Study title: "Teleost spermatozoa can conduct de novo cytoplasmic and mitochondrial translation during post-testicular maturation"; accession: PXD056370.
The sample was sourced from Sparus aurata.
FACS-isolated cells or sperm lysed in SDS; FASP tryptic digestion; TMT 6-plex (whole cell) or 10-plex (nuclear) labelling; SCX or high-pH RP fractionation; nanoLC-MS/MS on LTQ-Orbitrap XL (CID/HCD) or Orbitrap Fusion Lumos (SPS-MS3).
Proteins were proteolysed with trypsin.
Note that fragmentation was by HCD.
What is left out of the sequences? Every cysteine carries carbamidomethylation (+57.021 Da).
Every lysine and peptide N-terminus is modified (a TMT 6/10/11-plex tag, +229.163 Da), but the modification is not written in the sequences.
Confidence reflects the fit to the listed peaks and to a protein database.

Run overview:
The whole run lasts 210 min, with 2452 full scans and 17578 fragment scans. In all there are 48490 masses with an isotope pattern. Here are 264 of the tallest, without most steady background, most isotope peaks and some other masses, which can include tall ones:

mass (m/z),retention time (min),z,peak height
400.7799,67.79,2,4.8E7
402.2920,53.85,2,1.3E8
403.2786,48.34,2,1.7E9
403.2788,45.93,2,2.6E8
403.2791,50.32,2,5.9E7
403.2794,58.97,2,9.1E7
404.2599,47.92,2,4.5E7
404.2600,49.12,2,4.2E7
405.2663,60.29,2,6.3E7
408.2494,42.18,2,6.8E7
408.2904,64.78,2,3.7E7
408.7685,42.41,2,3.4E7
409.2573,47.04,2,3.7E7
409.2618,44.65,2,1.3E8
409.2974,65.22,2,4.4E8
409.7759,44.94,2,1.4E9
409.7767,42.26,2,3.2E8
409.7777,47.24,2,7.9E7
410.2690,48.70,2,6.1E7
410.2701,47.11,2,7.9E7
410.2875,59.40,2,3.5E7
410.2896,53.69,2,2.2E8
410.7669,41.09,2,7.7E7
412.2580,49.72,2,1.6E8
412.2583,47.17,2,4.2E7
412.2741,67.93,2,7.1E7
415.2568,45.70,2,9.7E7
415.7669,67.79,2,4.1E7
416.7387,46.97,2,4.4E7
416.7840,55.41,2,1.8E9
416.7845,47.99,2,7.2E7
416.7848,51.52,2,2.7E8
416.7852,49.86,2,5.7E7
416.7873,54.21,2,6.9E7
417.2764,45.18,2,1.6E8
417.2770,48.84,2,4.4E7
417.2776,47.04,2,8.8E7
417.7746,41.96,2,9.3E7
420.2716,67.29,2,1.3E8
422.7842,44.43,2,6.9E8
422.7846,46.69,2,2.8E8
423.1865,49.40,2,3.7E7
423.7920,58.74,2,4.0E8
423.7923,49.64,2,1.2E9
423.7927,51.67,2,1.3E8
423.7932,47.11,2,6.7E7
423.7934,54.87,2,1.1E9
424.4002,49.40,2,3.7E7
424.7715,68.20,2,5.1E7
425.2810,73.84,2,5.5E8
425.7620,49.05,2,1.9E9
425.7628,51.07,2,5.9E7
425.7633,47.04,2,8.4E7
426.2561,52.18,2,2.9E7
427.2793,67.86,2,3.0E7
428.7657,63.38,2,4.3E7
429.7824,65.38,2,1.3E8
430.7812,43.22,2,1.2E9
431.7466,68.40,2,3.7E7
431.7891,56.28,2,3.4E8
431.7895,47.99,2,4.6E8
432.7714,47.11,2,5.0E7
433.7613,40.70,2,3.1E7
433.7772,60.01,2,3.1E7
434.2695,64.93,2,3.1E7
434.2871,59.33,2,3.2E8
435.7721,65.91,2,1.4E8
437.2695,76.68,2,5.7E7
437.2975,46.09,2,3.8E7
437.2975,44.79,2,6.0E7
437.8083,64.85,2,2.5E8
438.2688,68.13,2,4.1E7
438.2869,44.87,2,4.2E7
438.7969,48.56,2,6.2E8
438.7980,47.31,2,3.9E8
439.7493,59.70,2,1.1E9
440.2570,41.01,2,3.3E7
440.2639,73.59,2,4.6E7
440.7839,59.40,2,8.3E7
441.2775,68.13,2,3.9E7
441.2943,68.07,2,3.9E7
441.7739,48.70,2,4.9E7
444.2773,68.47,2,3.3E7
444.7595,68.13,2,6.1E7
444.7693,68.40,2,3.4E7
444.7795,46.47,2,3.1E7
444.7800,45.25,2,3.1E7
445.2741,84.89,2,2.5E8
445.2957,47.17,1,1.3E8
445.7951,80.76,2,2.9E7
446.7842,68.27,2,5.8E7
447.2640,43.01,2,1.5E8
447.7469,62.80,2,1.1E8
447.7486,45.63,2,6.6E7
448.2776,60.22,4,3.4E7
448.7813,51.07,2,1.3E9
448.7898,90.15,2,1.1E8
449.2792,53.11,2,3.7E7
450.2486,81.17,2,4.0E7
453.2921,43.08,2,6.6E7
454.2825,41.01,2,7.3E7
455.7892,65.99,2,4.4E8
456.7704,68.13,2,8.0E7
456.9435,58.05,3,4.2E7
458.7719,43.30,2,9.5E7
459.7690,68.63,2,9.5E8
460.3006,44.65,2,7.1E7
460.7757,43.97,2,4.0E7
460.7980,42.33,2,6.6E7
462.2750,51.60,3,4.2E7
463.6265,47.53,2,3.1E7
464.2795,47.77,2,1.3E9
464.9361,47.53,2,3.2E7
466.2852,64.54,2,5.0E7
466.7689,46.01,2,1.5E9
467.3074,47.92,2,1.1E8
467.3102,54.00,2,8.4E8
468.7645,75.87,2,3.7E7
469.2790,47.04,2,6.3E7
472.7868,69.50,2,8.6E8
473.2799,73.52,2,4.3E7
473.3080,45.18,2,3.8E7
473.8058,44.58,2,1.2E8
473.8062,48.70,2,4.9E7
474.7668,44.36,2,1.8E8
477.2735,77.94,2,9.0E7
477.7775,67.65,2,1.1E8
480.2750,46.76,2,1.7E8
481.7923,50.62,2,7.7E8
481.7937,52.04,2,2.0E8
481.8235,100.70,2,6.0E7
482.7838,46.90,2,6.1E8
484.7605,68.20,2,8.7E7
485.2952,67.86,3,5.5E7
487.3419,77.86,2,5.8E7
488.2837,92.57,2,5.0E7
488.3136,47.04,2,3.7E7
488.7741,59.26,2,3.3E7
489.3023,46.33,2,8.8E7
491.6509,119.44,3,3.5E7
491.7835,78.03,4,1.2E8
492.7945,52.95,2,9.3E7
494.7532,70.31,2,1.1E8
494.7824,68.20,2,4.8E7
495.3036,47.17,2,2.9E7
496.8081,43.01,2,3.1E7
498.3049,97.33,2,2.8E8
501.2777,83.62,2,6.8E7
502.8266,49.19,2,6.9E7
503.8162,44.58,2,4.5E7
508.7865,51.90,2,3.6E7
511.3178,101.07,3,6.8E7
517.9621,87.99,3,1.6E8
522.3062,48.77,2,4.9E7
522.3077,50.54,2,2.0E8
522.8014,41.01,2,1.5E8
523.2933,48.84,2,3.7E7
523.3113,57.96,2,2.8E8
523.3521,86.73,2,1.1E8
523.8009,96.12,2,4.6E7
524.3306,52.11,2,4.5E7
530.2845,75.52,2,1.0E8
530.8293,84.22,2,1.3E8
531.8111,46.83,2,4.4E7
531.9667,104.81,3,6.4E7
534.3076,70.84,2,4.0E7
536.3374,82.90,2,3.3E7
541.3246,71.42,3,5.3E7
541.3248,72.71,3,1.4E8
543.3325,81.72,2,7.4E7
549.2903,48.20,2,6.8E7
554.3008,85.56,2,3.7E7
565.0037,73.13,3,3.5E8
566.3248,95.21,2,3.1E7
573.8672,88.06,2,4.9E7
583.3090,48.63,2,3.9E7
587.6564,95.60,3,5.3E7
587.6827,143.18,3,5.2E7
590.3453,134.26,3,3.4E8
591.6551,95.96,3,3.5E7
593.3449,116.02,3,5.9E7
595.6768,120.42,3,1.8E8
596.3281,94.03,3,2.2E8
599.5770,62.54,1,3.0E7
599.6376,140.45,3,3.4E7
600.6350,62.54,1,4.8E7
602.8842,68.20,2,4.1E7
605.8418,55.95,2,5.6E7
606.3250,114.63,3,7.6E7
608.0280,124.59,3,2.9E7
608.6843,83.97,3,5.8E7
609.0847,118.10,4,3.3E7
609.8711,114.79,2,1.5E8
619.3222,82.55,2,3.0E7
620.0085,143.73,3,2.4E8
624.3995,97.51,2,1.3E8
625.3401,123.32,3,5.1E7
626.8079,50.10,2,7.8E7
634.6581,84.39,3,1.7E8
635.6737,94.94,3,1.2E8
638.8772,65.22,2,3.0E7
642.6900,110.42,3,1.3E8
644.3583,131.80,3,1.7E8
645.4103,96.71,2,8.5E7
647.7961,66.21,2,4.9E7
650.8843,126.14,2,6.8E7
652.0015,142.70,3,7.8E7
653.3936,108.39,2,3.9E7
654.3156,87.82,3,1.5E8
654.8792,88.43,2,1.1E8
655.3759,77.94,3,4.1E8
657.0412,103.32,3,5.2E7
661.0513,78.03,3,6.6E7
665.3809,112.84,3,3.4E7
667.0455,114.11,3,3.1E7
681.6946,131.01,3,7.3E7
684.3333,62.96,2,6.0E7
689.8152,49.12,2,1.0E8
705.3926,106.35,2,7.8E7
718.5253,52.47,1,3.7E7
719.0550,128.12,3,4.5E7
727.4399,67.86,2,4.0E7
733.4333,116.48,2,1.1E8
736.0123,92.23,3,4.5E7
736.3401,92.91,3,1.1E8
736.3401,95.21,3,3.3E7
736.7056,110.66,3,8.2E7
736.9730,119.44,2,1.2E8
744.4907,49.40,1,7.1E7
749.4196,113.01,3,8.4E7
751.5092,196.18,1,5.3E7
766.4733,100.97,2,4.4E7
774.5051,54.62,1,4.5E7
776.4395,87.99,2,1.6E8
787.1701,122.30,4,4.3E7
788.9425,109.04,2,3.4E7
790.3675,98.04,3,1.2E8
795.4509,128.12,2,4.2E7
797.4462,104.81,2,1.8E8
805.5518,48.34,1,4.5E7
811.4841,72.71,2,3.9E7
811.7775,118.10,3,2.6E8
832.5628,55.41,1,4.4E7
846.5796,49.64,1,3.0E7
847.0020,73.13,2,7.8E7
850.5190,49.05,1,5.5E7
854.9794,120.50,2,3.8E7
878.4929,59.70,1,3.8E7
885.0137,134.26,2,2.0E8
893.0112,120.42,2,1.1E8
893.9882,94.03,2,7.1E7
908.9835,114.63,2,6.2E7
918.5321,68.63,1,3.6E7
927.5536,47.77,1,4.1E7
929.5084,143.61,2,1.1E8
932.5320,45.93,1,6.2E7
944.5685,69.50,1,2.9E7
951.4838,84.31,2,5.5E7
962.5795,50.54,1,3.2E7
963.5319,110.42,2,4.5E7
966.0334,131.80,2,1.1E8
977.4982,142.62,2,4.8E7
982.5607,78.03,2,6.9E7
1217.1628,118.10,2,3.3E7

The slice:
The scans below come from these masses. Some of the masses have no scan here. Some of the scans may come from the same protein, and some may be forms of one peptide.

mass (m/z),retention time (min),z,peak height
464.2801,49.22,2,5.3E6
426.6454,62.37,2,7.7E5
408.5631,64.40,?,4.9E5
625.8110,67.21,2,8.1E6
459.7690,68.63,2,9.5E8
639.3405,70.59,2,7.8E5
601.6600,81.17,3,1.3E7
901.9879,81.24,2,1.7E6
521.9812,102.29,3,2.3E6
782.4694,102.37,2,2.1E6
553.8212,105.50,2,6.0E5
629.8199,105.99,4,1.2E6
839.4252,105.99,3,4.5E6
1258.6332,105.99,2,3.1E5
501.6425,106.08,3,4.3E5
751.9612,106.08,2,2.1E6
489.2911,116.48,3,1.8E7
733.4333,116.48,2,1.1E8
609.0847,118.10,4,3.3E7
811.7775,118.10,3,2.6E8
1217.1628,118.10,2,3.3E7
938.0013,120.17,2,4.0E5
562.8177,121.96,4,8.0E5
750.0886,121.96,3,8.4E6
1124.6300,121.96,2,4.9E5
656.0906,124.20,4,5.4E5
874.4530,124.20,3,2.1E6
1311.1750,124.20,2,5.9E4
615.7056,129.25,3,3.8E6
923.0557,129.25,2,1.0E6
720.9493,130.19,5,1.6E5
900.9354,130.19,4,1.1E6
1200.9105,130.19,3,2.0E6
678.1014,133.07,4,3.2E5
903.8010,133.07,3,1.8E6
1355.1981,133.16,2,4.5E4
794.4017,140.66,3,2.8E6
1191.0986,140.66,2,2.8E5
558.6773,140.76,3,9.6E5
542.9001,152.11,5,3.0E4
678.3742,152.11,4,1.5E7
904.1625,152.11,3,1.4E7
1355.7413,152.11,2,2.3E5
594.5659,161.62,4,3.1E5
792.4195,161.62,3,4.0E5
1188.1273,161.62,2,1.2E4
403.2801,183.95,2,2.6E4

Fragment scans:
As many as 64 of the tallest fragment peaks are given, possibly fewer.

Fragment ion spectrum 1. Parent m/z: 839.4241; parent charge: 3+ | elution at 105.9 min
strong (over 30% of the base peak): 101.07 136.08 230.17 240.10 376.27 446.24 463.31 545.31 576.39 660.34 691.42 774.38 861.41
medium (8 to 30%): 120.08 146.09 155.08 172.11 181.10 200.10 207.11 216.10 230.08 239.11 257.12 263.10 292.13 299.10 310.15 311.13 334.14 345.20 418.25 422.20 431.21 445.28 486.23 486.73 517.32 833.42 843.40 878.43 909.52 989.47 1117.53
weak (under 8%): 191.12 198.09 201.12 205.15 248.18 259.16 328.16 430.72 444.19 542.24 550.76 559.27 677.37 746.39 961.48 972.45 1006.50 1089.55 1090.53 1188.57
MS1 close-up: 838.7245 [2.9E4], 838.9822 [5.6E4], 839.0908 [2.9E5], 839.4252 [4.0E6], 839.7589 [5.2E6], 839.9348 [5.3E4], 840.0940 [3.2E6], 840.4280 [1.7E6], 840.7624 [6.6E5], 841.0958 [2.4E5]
Best candidate: DTVDNSQQAYQQAFDISK
Estimated probability: 0.99
Fragment ions:
ion	m/z
y1	376.27
y2	463.31
y3	576.39
y4	691.42
y6	909.52
b1	345.20
b2	446.24
b3	545.31
b4	660.34
b5	774.38
b6	861.41
b7	989.47
b8	1117.53
b9	1188.57
b6-18	843.40
b7-17	972.45
a2	418.25
a3	517.32
a5	746.39
a7	961.48
prec-18^3	833.42
internal-QA-28	172.11
internal-SQ-18	198.09
internal-QA	200.10
internal-TV	201.12
internal-SQ	216.10
internal-DN	230.08
internal-QQ	257.12
internal-FD	263.10
internal-YQ	292.13
internal-QQA	328.16
internal-AFD	334.14
imm. Q	101.07
imm. F	120.08
imm. Y	136.08
whole tag	230.17

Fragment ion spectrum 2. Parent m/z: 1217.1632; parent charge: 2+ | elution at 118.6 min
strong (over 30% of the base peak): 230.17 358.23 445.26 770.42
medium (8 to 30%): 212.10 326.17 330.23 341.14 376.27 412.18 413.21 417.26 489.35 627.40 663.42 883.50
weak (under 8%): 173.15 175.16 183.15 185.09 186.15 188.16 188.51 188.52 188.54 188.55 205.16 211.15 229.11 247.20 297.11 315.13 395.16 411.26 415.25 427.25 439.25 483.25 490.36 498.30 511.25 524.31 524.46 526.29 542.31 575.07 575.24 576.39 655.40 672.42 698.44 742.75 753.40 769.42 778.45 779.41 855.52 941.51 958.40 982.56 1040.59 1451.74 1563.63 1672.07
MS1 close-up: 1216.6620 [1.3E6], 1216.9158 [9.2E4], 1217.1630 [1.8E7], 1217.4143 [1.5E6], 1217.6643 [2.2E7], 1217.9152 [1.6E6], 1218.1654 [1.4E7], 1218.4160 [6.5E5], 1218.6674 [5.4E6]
Best candidate: QSPIDIVPNEAVYDSSLK
Estimated probability: 0.99
Fragment ions:
ion	m/z
y1	376.27
y2	489.35
y3	576.39
y4	663.42
y5	778.45
y6	941.51
y11	1451.74
b1	358.23
b2	445.26
b3	542.31
b4	655.40
b5	770.42
b6	883.50
b2-18	427.25
b5-17	753.40
a1	330.23
a2	417.26
a4	627.40
a6	855.52
internal-PI-28	183.15
internal-SP	185.09
internal-PI	211.15
internal-PN	212.10
internal-ID	229.11
internal-NEA-18	297.11
internal-NEA	315.13
internal-PID	326.17
internal-PNE	341.14
internal-PNEA	412.18
internal-SPID	413.21
internal-PIDI	439.25
internal-PNEAV	511.25
whole tag	230.17
y2+i	490.36

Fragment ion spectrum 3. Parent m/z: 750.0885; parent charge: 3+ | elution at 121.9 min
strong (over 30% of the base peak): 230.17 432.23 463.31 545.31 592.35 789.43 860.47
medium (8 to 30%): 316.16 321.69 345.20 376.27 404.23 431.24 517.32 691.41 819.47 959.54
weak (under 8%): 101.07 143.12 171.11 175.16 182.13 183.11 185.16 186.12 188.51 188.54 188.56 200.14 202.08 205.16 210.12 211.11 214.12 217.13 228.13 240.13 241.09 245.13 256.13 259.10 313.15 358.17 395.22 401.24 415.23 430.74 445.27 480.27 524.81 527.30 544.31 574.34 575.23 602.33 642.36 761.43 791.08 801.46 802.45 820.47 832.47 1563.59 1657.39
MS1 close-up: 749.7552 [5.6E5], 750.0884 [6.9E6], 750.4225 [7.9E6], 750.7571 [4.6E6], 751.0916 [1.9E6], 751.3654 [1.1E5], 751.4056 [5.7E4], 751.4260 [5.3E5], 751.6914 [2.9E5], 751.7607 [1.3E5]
Best candidate: DSIPFAVIGSNVQVESK
Estimated probability: 0.99
Fragment ions:
ion	m/z
y1	376.27
y2	463.31
y3	592.35
y4	691.41
y5	819.47
b1	345.20
b2	432.23
b3	545.31
b4	642.36
b5	789.43
b6	860.47
b7	959.54
y3-18	574.34
y5-18	801.46
y5-17	802.45
y5-18^2	401.24
b3-18	527.30
a2	404.23
a3	517.32
a5	761.43
a6	832.47
internal-AV-28	143.12
internal-AV	171.11
internal-NV-28	186.12
internal-VQ-28	200.14
internal-SN	202.08
internal-NV	214.12
internal-PF-28	217.13
internal-VQ	228.13
internal-GSN-18	241.09
internal-PF	245.13
internal-GSN	259.10
internal-PFA	316.16
internal-GSNV	358.17
internal-PFAV	415.23
imm. Q	101.07
whole tag	230.17
y5+i	820.47

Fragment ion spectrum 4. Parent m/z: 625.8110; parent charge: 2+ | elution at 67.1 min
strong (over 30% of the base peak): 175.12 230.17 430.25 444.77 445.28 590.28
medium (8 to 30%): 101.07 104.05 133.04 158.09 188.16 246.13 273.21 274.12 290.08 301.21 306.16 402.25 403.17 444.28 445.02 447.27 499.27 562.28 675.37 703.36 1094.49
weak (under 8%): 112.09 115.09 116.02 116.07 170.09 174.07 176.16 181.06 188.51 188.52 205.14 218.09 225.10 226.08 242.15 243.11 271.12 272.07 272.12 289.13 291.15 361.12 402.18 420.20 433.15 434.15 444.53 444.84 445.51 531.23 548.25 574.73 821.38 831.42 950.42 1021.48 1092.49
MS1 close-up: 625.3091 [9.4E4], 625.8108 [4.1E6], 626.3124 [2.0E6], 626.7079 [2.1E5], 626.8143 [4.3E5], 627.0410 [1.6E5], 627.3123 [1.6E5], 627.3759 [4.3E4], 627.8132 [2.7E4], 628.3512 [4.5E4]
Best candidate: AECIQNMR
Estimated probability: 0.95
Fragment ions:
ion	m/z
y1	175.12
y2	306.16
y3	420.20
y6	821.38
y7	950.42
b1	301.21
b2	430.25
b3	590.28
b4	703.36
b5	831.42
y1-17	158.09
y2-17	289.13
y3-17	403.17
y4-17	531.23
a1	273.21
a2	402.25
a3	562.28
a4	675.37
internal-CIQ	402.18
imm. Q	101.07
imm. M	104.05
imm. R-17	112.09
imm. C(cam)	133.04
whole tag	230.17

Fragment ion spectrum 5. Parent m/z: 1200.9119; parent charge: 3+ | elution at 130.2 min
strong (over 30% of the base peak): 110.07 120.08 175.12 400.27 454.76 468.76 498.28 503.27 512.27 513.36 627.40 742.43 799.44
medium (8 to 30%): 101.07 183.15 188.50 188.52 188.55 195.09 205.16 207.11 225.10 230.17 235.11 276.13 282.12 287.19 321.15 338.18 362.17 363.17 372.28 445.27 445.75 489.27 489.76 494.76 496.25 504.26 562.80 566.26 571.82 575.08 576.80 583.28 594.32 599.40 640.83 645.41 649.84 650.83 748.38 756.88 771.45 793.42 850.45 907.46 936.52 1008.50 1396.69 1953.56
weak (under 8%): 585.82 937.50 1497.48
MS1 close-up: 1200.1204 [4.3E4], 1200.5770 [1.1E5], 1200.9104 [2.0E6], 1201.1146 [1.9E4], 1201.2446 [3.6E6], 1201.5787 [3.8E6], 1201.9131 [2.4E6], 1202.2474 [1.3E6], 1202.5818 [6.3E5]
Best candidate: GILNN(+0.98)GHSFQVDFVDDTDSSTLTGGPISGTYR
Estimated probability: 0.99
Fragment ions:
ion	m/z
y1	175.12
y2	338.18
y4	496.25
y5	583.28
y7	793.42
y8	850.45
y9	907.46
y10	1008.50
y14	1396.69
b1	287.19
b2	400.27
b3	513.36
b4	627.40
b5	742.43
b6	799.44
b7	936.52
b7^2	468.76
b8^2	512.27
b9^2	585.82
b10^2	649.84
b12^2	756.88
y2-17	321.15
y5-17	566.26
b8-18^2	503.27
b9-18^2	576.80
b10-18^2	640.83
b12-17^2	748.38
a2	372.28
a4	599.40
a6	771.45
internal-GH	195.09
internal-SF-28	207.11
internal-HS	225.10
internal-SF	235.11
internal-FQ	276.13
internal-GHS	282.12
internal-VDF	362.17
internal-SFQ	363.17
imm. Q	101.07
imm. H	110.07
imm. F	120.08
whole tag	230.17

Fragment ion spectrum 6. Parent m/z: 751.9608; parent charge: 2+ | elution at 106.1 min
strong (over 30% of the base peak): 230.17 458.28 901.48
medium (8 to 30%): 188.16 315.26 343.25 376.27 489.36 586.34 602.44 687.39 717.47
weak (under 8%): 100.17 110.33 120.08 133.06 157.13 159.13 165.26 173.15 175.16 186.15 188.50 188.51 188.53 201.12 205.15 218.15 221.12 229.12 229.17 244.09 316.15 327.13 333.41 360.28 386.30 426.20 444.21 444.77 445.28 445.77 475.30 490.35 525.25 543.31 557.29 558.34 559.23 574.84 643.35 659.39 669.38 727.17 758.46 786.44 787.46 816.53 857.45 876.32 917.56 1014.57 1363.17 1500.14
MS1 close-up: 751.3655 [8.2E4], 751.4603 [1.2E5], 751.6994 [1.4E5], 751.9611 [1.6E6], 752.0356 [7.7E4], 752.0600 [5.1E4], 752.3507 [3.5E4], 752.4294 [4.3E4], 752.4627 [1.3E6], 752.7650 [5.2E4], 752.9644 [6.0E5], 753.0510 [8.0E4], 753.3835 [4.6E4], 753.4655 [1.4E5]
Best candidate: IDQTVDIIK
Estimated probability: 0.98
Fragment ions:
ion	m/z
y1	376.27
y2	489.36
y3	602.44
y4	717.47
y5	816.53
b1	343.25
b2	458.28
b3	586.34
b4	687.39
b6	901.48
b7	1014.57
b4-18	669.38
a1	315.26
a3	558.34
a4	659.39
internal-TV	201.12
internal-DI	229.12
internal-DQ	244.09
internal-TVD	316.15
internal-DQTV	444.21
whole tag	230.17
y2+i	490.35

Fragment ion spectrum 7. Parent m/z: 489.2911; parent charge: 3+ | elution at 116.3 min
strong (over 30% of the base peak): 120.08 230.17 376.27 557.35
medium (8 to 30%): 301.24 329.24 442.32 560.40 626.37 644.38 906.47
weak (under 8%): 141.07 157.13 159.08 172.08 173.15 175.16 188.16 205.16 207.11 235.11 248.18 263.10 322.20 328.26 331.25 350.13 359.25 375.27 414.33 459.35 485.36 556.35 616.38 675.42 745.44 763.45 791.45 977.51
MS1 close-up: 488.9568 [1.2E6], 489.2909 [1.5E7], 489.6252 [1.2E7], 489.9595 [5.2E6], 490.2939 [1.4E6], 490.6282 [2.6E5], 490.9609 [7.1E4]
Best candidate: VLDSFDAIK
Estimated probability: 0.99
Fragment ions:
ion	m/z
y1	376.27
y3	560.40
y4	675.42
b1	329.24
b2	442.32
b3	557.35
b4	644.38
b5	791.45
b6	906.47
b7	977.51
y1-17	359.25
b4-18	626.37
a1	301.24
a2	414.33
a4	616.38
a5	763.45
internal-SF-28	207.11
internal-SF	235.11
internal-FD	263.10
internal-DSF	350.13
imm. F	120.08
whole tag	230.17

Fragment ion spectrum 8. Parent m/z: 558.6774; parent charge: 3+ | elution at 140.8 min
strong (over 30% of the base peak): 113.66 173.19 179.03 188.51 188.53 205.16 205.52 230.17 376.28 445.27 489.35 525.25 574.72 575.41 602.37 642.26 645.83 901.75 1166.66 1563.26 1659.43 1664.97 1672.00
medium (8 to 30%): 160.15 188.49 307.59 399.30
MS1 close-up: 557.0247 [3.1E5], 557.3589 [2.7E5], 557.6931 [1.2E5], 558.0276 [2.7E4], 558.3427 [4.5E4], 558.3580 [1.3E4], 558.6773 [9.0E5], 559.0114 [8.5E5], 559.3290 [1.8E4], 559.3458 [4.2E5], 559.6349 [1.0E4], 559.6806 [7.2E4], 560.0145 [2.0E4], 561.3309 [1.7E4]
Best candidate: no reliable match

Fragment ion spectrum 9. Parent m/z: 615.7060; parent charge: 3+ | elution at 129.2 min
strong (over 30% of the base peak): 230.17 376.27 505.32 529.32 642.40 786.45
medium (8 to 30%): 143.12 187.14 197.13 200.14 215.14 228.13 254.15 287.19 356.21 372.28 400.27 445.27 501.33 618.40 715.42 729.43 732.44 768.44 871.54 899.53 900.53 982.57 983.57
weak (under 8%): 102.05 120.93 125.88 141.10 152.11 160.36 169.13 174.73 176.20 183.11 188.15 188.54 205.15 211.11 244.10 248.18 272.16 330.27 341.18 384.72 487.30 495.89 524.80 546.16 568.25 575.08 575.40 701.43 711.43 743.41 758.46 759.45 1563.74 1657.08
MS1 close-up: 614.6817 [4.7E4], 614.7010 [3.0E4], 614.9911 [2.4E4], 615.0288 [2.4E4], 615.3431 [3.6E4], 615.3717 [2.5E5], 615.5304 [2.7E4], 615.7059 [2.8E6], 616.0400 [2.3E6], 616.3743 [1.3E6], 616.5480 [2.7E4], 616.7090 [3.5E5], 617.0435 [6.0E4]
Best candidate: GIEISGLTLNLEK
Estimated probability: 0.99
Fragment ions:
ion	m/z
y1	376.27
y2	505.32
y3	618.40
y4	732.44
b1	287.19
b2	400.27
b3	529.32
b4	642.40
b5	729.43
b6	786.45
b7	899.53
y2-18	487.30
y4-17	715.42
b5-18	711.43
b6-18	768.44
b8-18	982.57
a2	372.28
a3	501.33
a5	701.43
a6	758.46
a7	871.54
internal-LT-28	187.14
internal-LT-18	197.13
internal-LN-28	200.14
internal-LT	215.14
internal-LN	228.13
internal-IEI	356.21
imm. E	102.05
whole tag	230.17
internal-LT-28+i	188.15
b7+i	900.53
b8-18+i	983.57

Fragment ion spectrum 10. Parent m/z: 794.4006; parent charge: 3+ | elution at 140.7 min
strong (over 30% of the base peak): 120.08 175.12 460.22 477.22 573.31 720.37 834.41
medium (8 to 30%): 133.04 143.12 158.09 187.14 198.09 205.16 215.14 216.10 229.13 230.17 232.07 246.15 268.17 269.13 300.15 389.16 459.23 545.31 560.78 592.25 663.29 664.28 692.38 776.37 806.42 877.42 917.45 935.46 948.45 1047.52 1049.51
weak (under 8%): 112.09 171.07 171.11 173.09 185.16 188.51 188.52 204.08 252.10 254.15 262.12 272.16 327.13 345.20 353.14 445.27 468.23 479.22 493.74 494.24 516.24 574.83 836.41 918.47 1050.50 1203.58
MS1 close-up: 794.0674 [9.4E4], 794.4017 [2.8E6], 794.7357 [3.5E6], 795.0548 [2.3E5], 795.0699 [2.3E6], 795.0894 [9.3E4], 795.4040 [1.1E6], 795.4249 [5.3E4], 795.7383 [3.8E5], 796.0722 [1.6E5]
Best candidate: DDLFNTNATIVATLADACAR
Estimated probability: 0.99
Fragment ions:
ion	m/z
y1	175.12
y2	246.15
y4	477.22
y5	592.25
y6	663.29
y7	776.37
y8	877.42
y9	948.45
y10	1047.52
b1	345.20
b2	460.22
b3	573.31
b4	720.37
b5	834.41
b6	935.46
b7	1049.51
y1-17	158.09
y2-17	229.13
y3-17	389.16
b6-18	917.45
b9-18	1203.58
a3	545.31
a4	692.38
a5	806.42
internal-VA-28	143.12
internal-VA	171.11
internal-AT	173.09
internal-TI-28	187.14
internal-NT-18	198.09
internal-AC-28	204.08
internal-TI	215.14
internal-NT	216.10
internal-AC	232.07
internal-VAT-18	254.15
internal-FN	262.12
internal-VAT	272.16
internal-LAD	300.15
imm. R-17	112.09
imm. F	120.08
imm. C(cam)	133.04
whole tag	230.17
b6-18+i	918.47

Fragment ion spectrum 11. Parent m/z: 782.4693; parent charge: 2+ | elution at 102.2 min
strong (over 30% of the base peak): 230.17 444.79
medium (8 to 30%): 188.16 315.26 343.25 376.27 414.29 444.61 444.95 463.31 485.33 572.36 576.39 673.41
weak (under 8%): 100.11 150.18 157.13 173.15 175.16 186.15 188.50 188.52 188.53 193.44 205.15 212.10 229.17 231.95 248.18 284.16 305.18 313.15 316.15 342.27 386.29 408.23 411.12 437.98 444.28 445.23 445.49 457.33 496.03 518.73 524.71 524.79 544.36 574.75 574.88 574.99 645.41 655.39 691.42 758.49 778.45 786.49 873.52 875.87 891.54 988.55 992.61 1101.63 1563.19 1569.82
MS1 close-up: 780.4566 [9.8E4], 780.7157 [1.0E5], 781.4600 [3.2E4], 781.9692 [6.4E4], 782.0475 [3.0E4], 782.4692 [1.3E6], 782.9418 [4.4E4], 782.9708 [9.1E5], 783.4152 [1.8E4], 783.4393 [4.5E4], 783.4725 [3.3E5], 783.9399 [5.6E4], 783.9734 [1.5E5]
Best candidate: IAASTLSDISK
Estimated probability: 0.99
Fragment ions:
ion	m/z
y1	376.27
y2	463.31
y3	576.39
y4	691.42
y5	778.45
y6	891.54
b1	343.25
b2	414.29
b3	485.33
b4	572.36
b5	673.41
b6	786.49
b7	873.52
b8	988.55
b9	1101.63
b5-18	655.39
a1	315.26
a2	386.29
a3	457.33
a4	544.36
a5	645.41
a6	758.49
internal-LSD	316.15
whole tag	230.17

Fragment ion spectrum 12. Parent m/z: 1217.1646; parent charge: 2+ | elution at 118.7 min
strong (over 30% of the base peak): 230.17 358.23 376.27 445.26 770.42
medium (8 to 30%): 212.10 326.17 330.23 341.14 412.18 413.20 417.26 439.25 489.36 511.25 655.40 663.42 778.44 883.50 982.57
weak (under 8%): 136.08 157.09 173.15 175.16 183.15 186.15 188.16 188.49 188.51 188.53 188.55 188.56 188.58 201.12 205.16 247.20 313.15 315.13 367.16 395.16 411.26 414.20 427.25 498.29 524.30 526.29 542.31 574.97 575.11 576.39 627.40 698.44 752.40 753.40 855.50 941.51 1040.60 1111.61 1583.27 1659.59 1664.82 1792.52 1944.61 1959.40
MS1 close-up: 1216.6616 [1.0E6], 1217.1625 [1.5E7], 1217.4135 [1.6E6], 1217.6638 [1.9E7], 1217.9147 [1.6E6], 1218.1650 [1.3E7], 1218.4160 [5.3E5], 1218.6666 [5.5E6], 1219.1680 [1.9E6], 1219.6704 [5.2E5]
The same precursor as scan 2 and at about the same time. The peaks in common include that scan's b5, b6, y1, y2, y3, y4, y5 and y6.
Best candidate: QSPIDIVPNEAVYDSSLK
Estimated probability: 0.99
Fragment ions:
ion	m/z
y1	376.27
y2	489.36
y3	576.39
y4	663.42
y5	778.44
y6	941.51
y8	1111.61
b1	358.23
b2	445.26
b3	542.31
b4	655.40
b5	770.42
b6	883.50
b7	982.57
b2-18	427.25
b3-18	524.30
b5-18	752.40
b5-17	753.40
a1	330.23
a2	417.26
a4	627.40
internal-SL	201.12
internal-PN	212.10
internal-NEA	315.13
internal-PID	326.17
internal-PNE	341.14
internal-PNEA	412.18
internal-SPID	413.20
internal-NEAV	414.20
internal-PIDI	439.25
internal-PNEAV	511.25
imm. Y	136.08
whole tag	230.17

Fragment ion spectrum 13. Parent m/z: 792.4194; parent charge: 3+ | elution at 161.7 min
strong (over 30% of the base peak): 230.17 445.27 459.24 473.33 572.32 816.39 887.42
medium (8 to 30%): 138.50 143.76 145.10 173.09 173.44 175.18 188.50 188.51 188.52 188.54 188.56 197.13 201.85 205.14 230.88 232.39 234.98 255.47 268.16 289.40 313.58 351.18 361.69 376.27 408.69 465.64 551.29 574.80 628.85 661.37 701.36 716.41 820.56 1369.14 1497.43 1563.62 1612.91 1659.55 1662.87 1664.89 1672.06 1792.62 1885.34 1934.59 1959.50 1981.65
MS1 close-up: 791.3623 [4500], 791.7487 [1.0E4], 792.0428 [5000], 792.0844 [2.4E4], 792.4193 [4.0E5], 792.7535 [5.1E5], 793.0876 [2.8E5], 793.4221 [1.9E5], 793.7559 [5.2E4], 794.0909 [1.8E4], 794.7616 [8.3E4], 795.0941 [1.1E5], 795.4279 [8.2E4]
Best candidate: GGDLEDAITAAITAMNEPK
Estimated probability: 0.90
Fragment ions:
ion	m/z
y1	376.27
y2	473.33
y4	716.41
b3	459.24
b4	572.32
b5	701.36
b6	816.39
b7	887.42
y10-18^2	628.85
whole tag	230.17

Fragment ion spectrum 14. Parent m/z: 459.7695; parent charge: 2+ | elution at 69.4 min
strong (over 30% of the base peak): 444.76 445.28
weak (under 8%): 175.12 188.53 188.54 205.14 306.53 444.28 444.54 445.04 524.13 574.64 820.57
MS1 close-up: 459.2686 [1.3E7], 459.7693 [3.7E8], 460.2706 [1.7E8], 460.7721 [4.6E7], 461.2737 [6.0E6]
Best candidate: unknown

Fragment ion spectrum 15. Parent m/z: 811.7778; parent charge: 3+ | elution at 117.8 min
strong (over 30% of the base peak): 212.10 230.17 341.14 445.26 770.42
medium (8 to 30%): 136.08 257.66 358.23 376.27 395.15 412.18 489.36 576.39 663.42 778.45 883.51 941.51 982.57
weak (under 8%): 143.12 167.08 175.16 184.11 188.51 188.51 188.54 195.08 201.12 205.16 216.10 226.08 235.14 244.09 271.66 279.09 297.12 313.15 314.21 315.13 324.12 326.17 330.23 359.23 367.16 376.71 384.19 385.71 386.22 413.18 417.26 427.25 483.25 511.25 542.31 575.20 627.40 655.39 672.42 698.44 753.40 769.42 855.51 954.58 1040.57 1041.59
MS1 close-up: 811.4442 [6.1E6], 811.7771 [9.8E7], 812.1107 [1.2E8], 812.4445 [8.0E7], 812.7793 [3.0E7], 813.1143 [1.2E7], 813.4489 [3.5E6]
The same neutral mass as scan 2, at another charge. Recurring here: that scan's b5, b6, y1, y2, y3, y4, y5 and y6.
Best candidate: QSPIDIVPNEAVYDSSLK
Estimated probability: 0.99
Fragment ions:
ion	m/z
y1	376.27
y2	489.36
y3	576.39
y4	663.42
y5	778.45
y6	941.51
b1	358.23
b2	445.26
b3	542.31
b4	655.39
b5	770.42
b6	883.51
b7	982.57
b2-18	427.25
b5-17	753.40
a1	330.23
a2	417.26
a4	627.40
a6	855.51
a7	954.58
internal-PN-28	184.11
internal-SL	201.12
internal-PN	212.10
internal-NE-28	216.10
internal-NE-18	226.08
internal-NE	244.09
internal-YD	279.09
internal-NEA-18	297.12
internal-NEA	315.13
internal-PID	326.17
internal-PNE	341.14
internal-PNEA	412.18
internal-PNEAV	511.25
imm. Y	136.08
whole tag	230.17
b1+i	359.23
internal-PNEA+i	413.18

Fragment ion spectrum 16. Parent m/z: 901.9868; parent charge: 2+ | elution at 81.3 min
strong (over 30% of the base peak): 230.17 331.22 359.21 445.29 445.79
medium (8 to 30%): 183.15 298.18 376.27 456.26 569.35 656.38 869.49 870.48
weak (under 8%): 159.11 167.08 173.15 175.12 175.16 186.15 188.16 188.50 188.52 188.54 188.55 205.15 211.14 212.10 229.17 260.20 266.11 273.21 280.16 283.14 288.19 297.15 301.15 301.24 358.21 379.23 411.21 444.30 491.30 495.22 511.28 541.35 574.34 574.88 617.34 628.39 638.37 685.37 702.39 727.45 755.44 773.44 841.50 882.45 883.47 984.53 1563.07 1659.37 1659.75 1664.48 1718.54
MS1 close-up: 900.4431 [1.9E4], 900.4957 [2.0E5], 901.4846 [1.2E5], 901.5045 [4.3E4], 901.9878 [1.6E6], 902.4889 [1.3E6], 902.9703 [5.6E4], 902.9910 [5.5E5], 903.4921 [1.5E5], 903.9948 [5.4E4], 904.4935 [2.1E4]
Best candidate: EPISVNPAQM(+15.99)DK
Estimated probability: 0.99
Fragment ions:
ion	m/z
y1	376.27
y2	491.30
b1	359.21
b2	456.26
b3	569.35
b4	656.38
b5	755.44
b6	869.49
y3-64	574.34
y4-64	702.39
y5-64	773.44
y6-64	870.48
y7-64	984.53
b4-18	638.37
a1	331.22
a3	541.35
a4	628.39
a5	727.45
a6	841.50
internal-PIS-18	280.16
internal-NPA	283.14
internal-PAQ	297.15
internal-PIS	298.18
internal-SVN	301.15
internal-PISVN	511.28
whole tag	230.17

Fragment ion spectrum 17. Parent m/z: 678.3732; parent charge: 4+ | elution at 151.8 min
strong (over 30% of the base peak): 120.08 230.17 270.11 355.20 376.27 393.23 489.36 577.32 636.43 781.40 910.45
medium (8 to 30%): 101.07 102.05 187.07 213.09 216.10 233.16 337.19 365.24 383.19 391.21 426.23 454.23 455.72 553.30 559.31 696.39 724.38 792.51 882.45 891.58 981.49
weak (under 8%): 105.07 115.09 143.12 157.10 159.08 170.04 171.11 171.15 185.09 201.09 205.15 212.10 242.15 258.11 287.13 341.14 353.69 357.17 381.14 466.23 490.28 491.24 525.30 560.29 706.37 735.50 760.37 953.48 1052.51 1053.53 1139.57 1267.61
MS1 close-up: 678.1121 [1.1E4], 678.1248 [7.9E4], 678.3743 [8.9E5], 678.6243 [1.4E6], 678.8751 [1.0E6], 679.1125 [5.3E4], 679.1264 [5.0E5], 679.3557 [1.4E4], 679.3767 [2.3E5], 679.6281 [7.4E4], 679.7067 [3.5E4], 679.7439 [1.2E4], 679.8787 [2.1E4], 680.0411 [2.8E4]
Best candidate: YPSFGEAASQPDGLAVVGVFLK
Estimated probability: 0.99
Fragment ions:
ion	m/z
y1	376.27
y2	489.36
y3	636.43
y4	735.50
y5	792.51
y6	891.58
b1	393.23
b3	577.32
b4	724.38
b5	781.40
b6	910.45
b7	981.49
b10	1267.61
b3-18	559.31
b4-18	706.37
a1	365.24
a4	696.39
a6	882.45
a7	953.48
internal-GL-28	143.12
internal-VG	157.10
internal-AS	159.08
internal-GL	171.11
internal-PS	185.09
internal-GE	187.07
internal-EA	201.09
internal-PD	213.09
internal-SQ	216.10
internal-GLA	242.15
internal-GEA	258.11
internal-PDG	270.11
internal-ASQ	287.13
internal-QPD	341.14
internal-DGLA	357.17
internal-PDGL	383.19
internal-PDGLA	454.23
internal-PDGLAV	553.30
imm. Q	101.07
imm. E	102.05
imm. F	120.08
whole tag	230.17

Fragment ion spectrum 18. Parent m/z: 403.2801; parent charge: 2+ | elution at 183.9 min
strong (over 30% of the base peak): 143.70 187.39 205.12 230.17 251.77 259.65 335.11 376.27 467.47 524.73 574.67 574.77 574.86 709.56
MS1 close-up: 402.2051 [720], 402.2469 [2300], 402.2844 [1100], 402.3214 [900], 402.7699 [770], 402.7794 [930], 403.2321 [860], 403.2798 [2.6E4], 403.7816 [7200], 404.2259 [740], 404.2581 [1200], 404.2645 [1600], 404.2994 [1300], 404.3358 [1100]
Best candidate: none found

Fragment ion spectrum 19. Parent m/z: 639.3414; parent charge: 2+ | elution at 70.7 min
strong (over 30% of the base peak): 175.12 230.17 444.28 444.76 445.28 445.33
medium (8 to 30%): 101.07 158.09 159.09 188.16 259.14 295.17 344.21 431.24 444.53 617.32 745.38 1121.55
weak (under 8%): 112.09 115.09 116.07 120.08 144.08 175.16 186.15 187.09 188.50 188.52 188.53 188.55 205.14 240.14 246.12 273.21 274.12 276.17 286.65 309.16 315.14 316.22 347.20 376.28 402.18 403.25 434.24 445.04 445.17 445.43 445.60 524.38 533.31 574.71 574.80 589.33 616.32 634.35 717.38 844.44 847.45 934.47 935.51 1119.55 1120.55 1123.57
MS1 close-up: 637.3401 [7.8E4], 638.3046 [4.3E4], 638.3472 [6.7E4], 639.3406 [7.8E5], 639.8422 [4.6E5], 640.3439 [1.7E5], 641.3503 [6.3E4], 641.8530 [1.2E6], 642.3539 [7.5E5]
Best candidate: NSWQVSATR
Estimated probability: 0.99
Fragment ions:
ion	m/z
y1	175.12
y2	276.17
y3	347.20
y4	434.24
y5	533.31
y7	847.45
y8	934.47
b1	344.21
b2	431.24
b3	617.32
b4	745.38
b5	844.44
y1-17	158.09
y2-17	259.14
a1	316.22
a2	403.25
a3	589.33
a4	717.38
internal-SWQ	402.18
imm. Q	101.07
imm. R-17	112.09
imm. W	159.09
whole tag	230.17

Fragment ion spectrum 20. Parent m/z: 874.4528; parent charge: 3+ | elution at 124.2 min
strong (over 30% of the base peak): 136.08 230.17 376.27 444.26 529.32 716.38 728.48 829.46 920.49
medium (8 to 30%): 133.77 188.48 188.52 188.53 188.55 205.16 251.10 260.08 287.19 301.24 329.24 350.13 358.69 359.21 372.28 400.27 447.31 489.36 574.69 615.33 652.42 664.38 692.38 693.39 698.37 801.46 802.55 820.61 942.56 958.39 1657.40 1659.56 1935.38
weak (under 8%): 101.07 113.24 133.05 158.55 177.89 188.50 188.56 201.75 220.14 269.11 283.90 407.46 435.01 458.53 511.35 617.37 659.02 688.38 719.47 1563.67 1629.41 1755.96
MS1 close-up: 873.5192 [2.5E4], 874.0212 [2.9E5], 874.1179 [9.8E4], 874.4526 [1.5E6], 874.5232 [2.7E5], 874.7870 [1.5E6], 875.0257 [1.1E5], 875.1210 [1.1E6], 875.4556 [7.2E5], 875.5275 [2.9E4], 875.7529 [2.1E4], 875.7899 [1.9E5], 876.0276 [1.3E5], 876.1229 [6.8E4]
Best candidate: VN(+0.98)GNTILGASGDYADYQYLK
Estimated probability: 0.90
Fragment ions:
ion	m/z
y1	376.27
y2	489.36
y3	652.42
b1	329.24
b2	444.26
b4	615.33
b5	716.38
b6	829.46
b5-18	698.37
a1	301.24
a5	688.38
a6	801.46
internal-SGD	260.08
internal-DYA	350.13
imm. Q	101.07
imm. Y	136.08
whole tag	230.17

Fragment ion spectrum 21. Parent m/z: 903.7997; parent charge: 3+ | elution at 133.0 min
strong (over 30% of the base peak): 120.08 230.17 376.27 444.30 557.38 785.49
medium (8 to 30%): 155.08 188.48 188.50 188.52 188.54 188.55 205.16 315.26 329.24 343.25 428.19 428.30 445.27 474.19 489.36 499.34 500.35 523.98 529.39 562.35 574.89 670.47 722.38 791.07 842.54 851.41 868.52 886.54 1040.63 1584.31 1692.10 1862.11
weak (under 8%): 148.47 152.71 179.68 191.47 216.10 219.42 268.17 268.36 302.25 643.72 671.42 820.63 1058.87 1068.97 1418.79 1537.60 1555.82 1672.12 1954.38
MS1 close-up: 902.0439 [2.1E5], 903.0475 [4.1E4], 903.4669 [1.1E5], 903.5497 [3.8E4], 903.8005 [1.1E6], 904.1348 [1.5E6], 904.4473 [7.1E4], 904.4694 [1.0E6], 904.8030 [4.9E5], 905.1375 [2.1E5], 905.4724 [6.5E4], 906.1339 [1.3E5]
Best candidate: LTIIDTPGFGDAVNNTECWK
Estimated probability: 0.99
Fragment ions:
ion	m/z
y1	376.27
y2	562.35
y3	722.38
b1	343.25
b2	444.30
b3	557.38
b4	670.47
b5	785.49
b6	886.54
a1	315.26
a3	529.39
internal-PG	155.08
internal-NT	216.10
internal-PGFGD	474.19
imm. F	120.08
whole tag	230.17

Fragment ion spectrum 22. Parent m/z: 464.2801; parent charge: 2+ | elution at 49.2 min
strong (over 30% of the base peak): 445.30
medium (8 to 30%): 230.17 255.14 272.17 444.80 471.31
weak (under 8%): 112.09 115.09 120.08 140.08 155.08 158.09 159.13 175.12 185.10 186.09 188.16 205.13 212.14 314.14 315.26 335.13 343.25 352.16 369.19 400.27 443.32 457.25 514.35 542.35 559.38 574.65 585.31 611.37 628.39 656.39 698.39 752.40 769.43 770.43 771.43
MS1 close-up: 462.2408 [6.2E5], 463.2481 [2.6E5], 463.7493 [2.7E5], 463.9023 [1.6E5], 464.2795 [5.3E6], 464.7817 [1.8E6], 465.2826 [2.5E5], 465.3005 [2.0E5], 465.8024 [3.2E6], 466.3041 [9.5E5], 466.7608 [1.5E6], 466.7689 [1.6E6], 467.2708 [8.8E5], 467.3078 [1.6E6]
Best candidate: IGAANPR
Estimated probability: 0.95
Fragment ions:
ion	m/z
y1	175.12
y2	272.17
y4	457.25
y6	585.31
b1	343.25
b2	400.27
b3	471.31
b4	542.35
b5	656.39
y1-17	158.09
y2-17	255.14
y3-17	369.19
a1	315.26
a3	443.32
a4	514.35
a5	628.39
internal-GAAN	314.14
imm. R-17	112.09
whole tag	230.17

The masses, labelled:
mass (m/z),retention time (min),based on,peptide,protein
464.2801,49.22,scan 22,IGAANPR,cahz
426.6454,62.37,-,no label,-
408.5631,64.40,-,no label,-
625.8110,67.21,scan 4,AECIQNMR,Septin 4a (A0A671X8T6)
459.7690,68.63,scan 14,no label,-
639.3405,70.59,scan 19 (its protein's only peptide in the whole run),NSWQVSATR,hydin (rests on one peptide)
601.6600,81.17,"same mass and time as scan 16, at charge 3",EPISVNPAQM(+15.99)DK,cahz
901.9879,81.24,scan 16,EPISVNPAQM(+15.99)DK,cahz
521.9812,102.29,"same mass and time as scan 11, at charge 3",IAASTLSDISK,SPAG6
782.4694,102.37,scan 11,IAASTLSDISK,SPAG6
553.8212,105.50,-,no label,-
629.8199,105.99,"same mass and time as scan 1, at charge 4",DTVDNSQQAYQQAFDISK,YWHAB
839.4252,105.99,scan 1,DTVDNSQQAYQQAFDISK,YWHAB
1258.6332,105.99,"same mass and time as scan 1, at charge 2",DTVDNSQQAYQQAFDISK,YWHAB
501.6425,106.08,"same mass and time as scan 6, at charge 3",IDQTVDIIK,Septin 4a (A0A671X8T6)
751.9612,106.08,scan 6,IDQTVDIIK,Septin 4a (A0A671X8T6)
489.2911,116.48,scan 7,VLDSFDAIK,cahz
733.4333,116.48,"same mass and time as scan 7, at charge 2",VLDSFDAIK,cahz
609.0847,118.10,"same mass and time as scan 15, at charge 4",QSPIDIVPNEAVYDSSLK,cahz
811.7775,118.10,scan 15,QSPIDIVPNEAVYDSSLK,cahz
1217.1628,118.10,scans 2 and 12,QSPIDIVPNEAVYDSSLK,cahz
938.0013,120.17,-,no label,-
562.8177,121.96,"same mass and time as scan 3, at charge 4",DSIPFAVIGSNVQVESK,Septin 4a (A0A671X8T6)
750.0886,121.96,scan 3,DSIPFAVIGSNVQVESK,Septin 4a (A0A671X8T6)
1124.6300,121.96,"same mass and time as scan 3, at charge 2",DSIPFAVIGSNVQVESK,Septin 4a (A0A671X8T6)
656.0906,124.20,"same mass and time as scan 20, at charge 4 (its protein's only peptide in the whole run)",VN(+0.98)GNTILGASGDYADYQYLK,PSMB4 (rests on one peptide)
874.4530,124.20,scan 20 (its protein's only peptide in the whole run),VN(+0.98)GNTILGASGDYADYQYLK,PSMB4 (rests on one peptide)
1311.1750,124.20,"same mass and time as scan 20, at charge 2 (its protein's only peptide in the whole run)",VN(+0.98)GNTILGASGDYADYQYLK,PSMB4 (rests on one peptide)
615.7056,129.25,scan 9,GIEISGLTLNLEK,DLD
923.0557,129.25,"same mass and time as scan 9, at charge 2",GIEISGLTLNLEK,DLD
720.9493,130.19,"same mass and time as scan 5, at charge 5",GILNN(+0.98)GHSFQVDFVDDTDSSTLTGGPISGTYR,cahz
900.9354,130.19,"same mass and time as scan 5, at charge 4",GILNN(+0.98)GHSFQVDFVDDTDSSTLTGGPISGTYR,cahz
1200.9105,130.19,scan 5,GILNN(+0.98)GHSFQVDFVDDTDSSTLTGGPISGTYR,cahz
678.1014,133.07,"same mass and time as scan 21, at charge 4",LTIIDTPGFGDAVNNTECWK,Septin 4a (A0A671X8T6)
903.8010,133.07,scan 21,LTIIDTPGFGDAVNNTECWK,Septin 4a (A0A671X8T6)
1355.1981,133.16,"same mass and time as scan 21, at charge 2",LTIIDTPGFGDAVNNTECWK,Septin 4a (A0A671X8T6)
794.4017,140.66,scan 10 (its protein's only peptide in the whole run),DDLFNTNATIVATLADACAR,MDH2 (rests on one peptide)
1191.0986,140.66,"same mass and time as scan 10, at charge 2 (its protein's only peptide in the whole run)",DDLFNTNATIVATLADACAR,MDH2 (rests on one peptide)
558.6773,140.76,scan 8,no label,-
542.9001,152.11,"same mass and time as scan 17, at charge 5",YPSFGEAASQPDGLAVVGVFLK,cahz
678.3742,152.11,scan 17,YPSFGEAASQPDGLAVVGVFLK,cahz
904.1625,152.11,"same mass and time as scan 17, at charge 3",YPSFGEAASQPDGLAVVGVFLK,cahz
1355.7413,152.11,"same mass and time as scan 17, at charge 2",YPSFGEAASQPDGLAVVGVFLK,cahz
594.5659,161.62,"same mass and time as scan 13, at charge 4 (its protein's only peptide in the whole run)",GGDLEDAITAAITAMNEPK,HP1BP3 (rests on one peptide)
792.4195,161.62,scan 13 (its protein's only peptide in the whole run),GGDLEDAITAAITAMNEPK,HP1BP3 (rests on one peptide)
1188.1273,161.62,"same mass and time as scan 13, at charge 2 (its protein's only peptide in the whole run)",GGDLEDAITAAITAMNEPK,HP1BP3 (rests on one peptide)
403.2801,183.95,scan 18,no label,-

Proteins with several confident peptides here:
- Scans 2, 5, 7, 12, 15, 16, 17 and 22: 6 peptides of Carbonic anhydrase (cahz, A0A671VMP8). These scans cover residues 28-45, 58-89, 127-155, 159-167 and 213-224 of its 273 residues.
- Scans 3, 4, 6 and 21: 4 peptides of Septin 4a (LOC115594052, A0A671X8T6). These scans cover residues 240-248, 262-281, 398-414 and 467-474 of its 563 residues.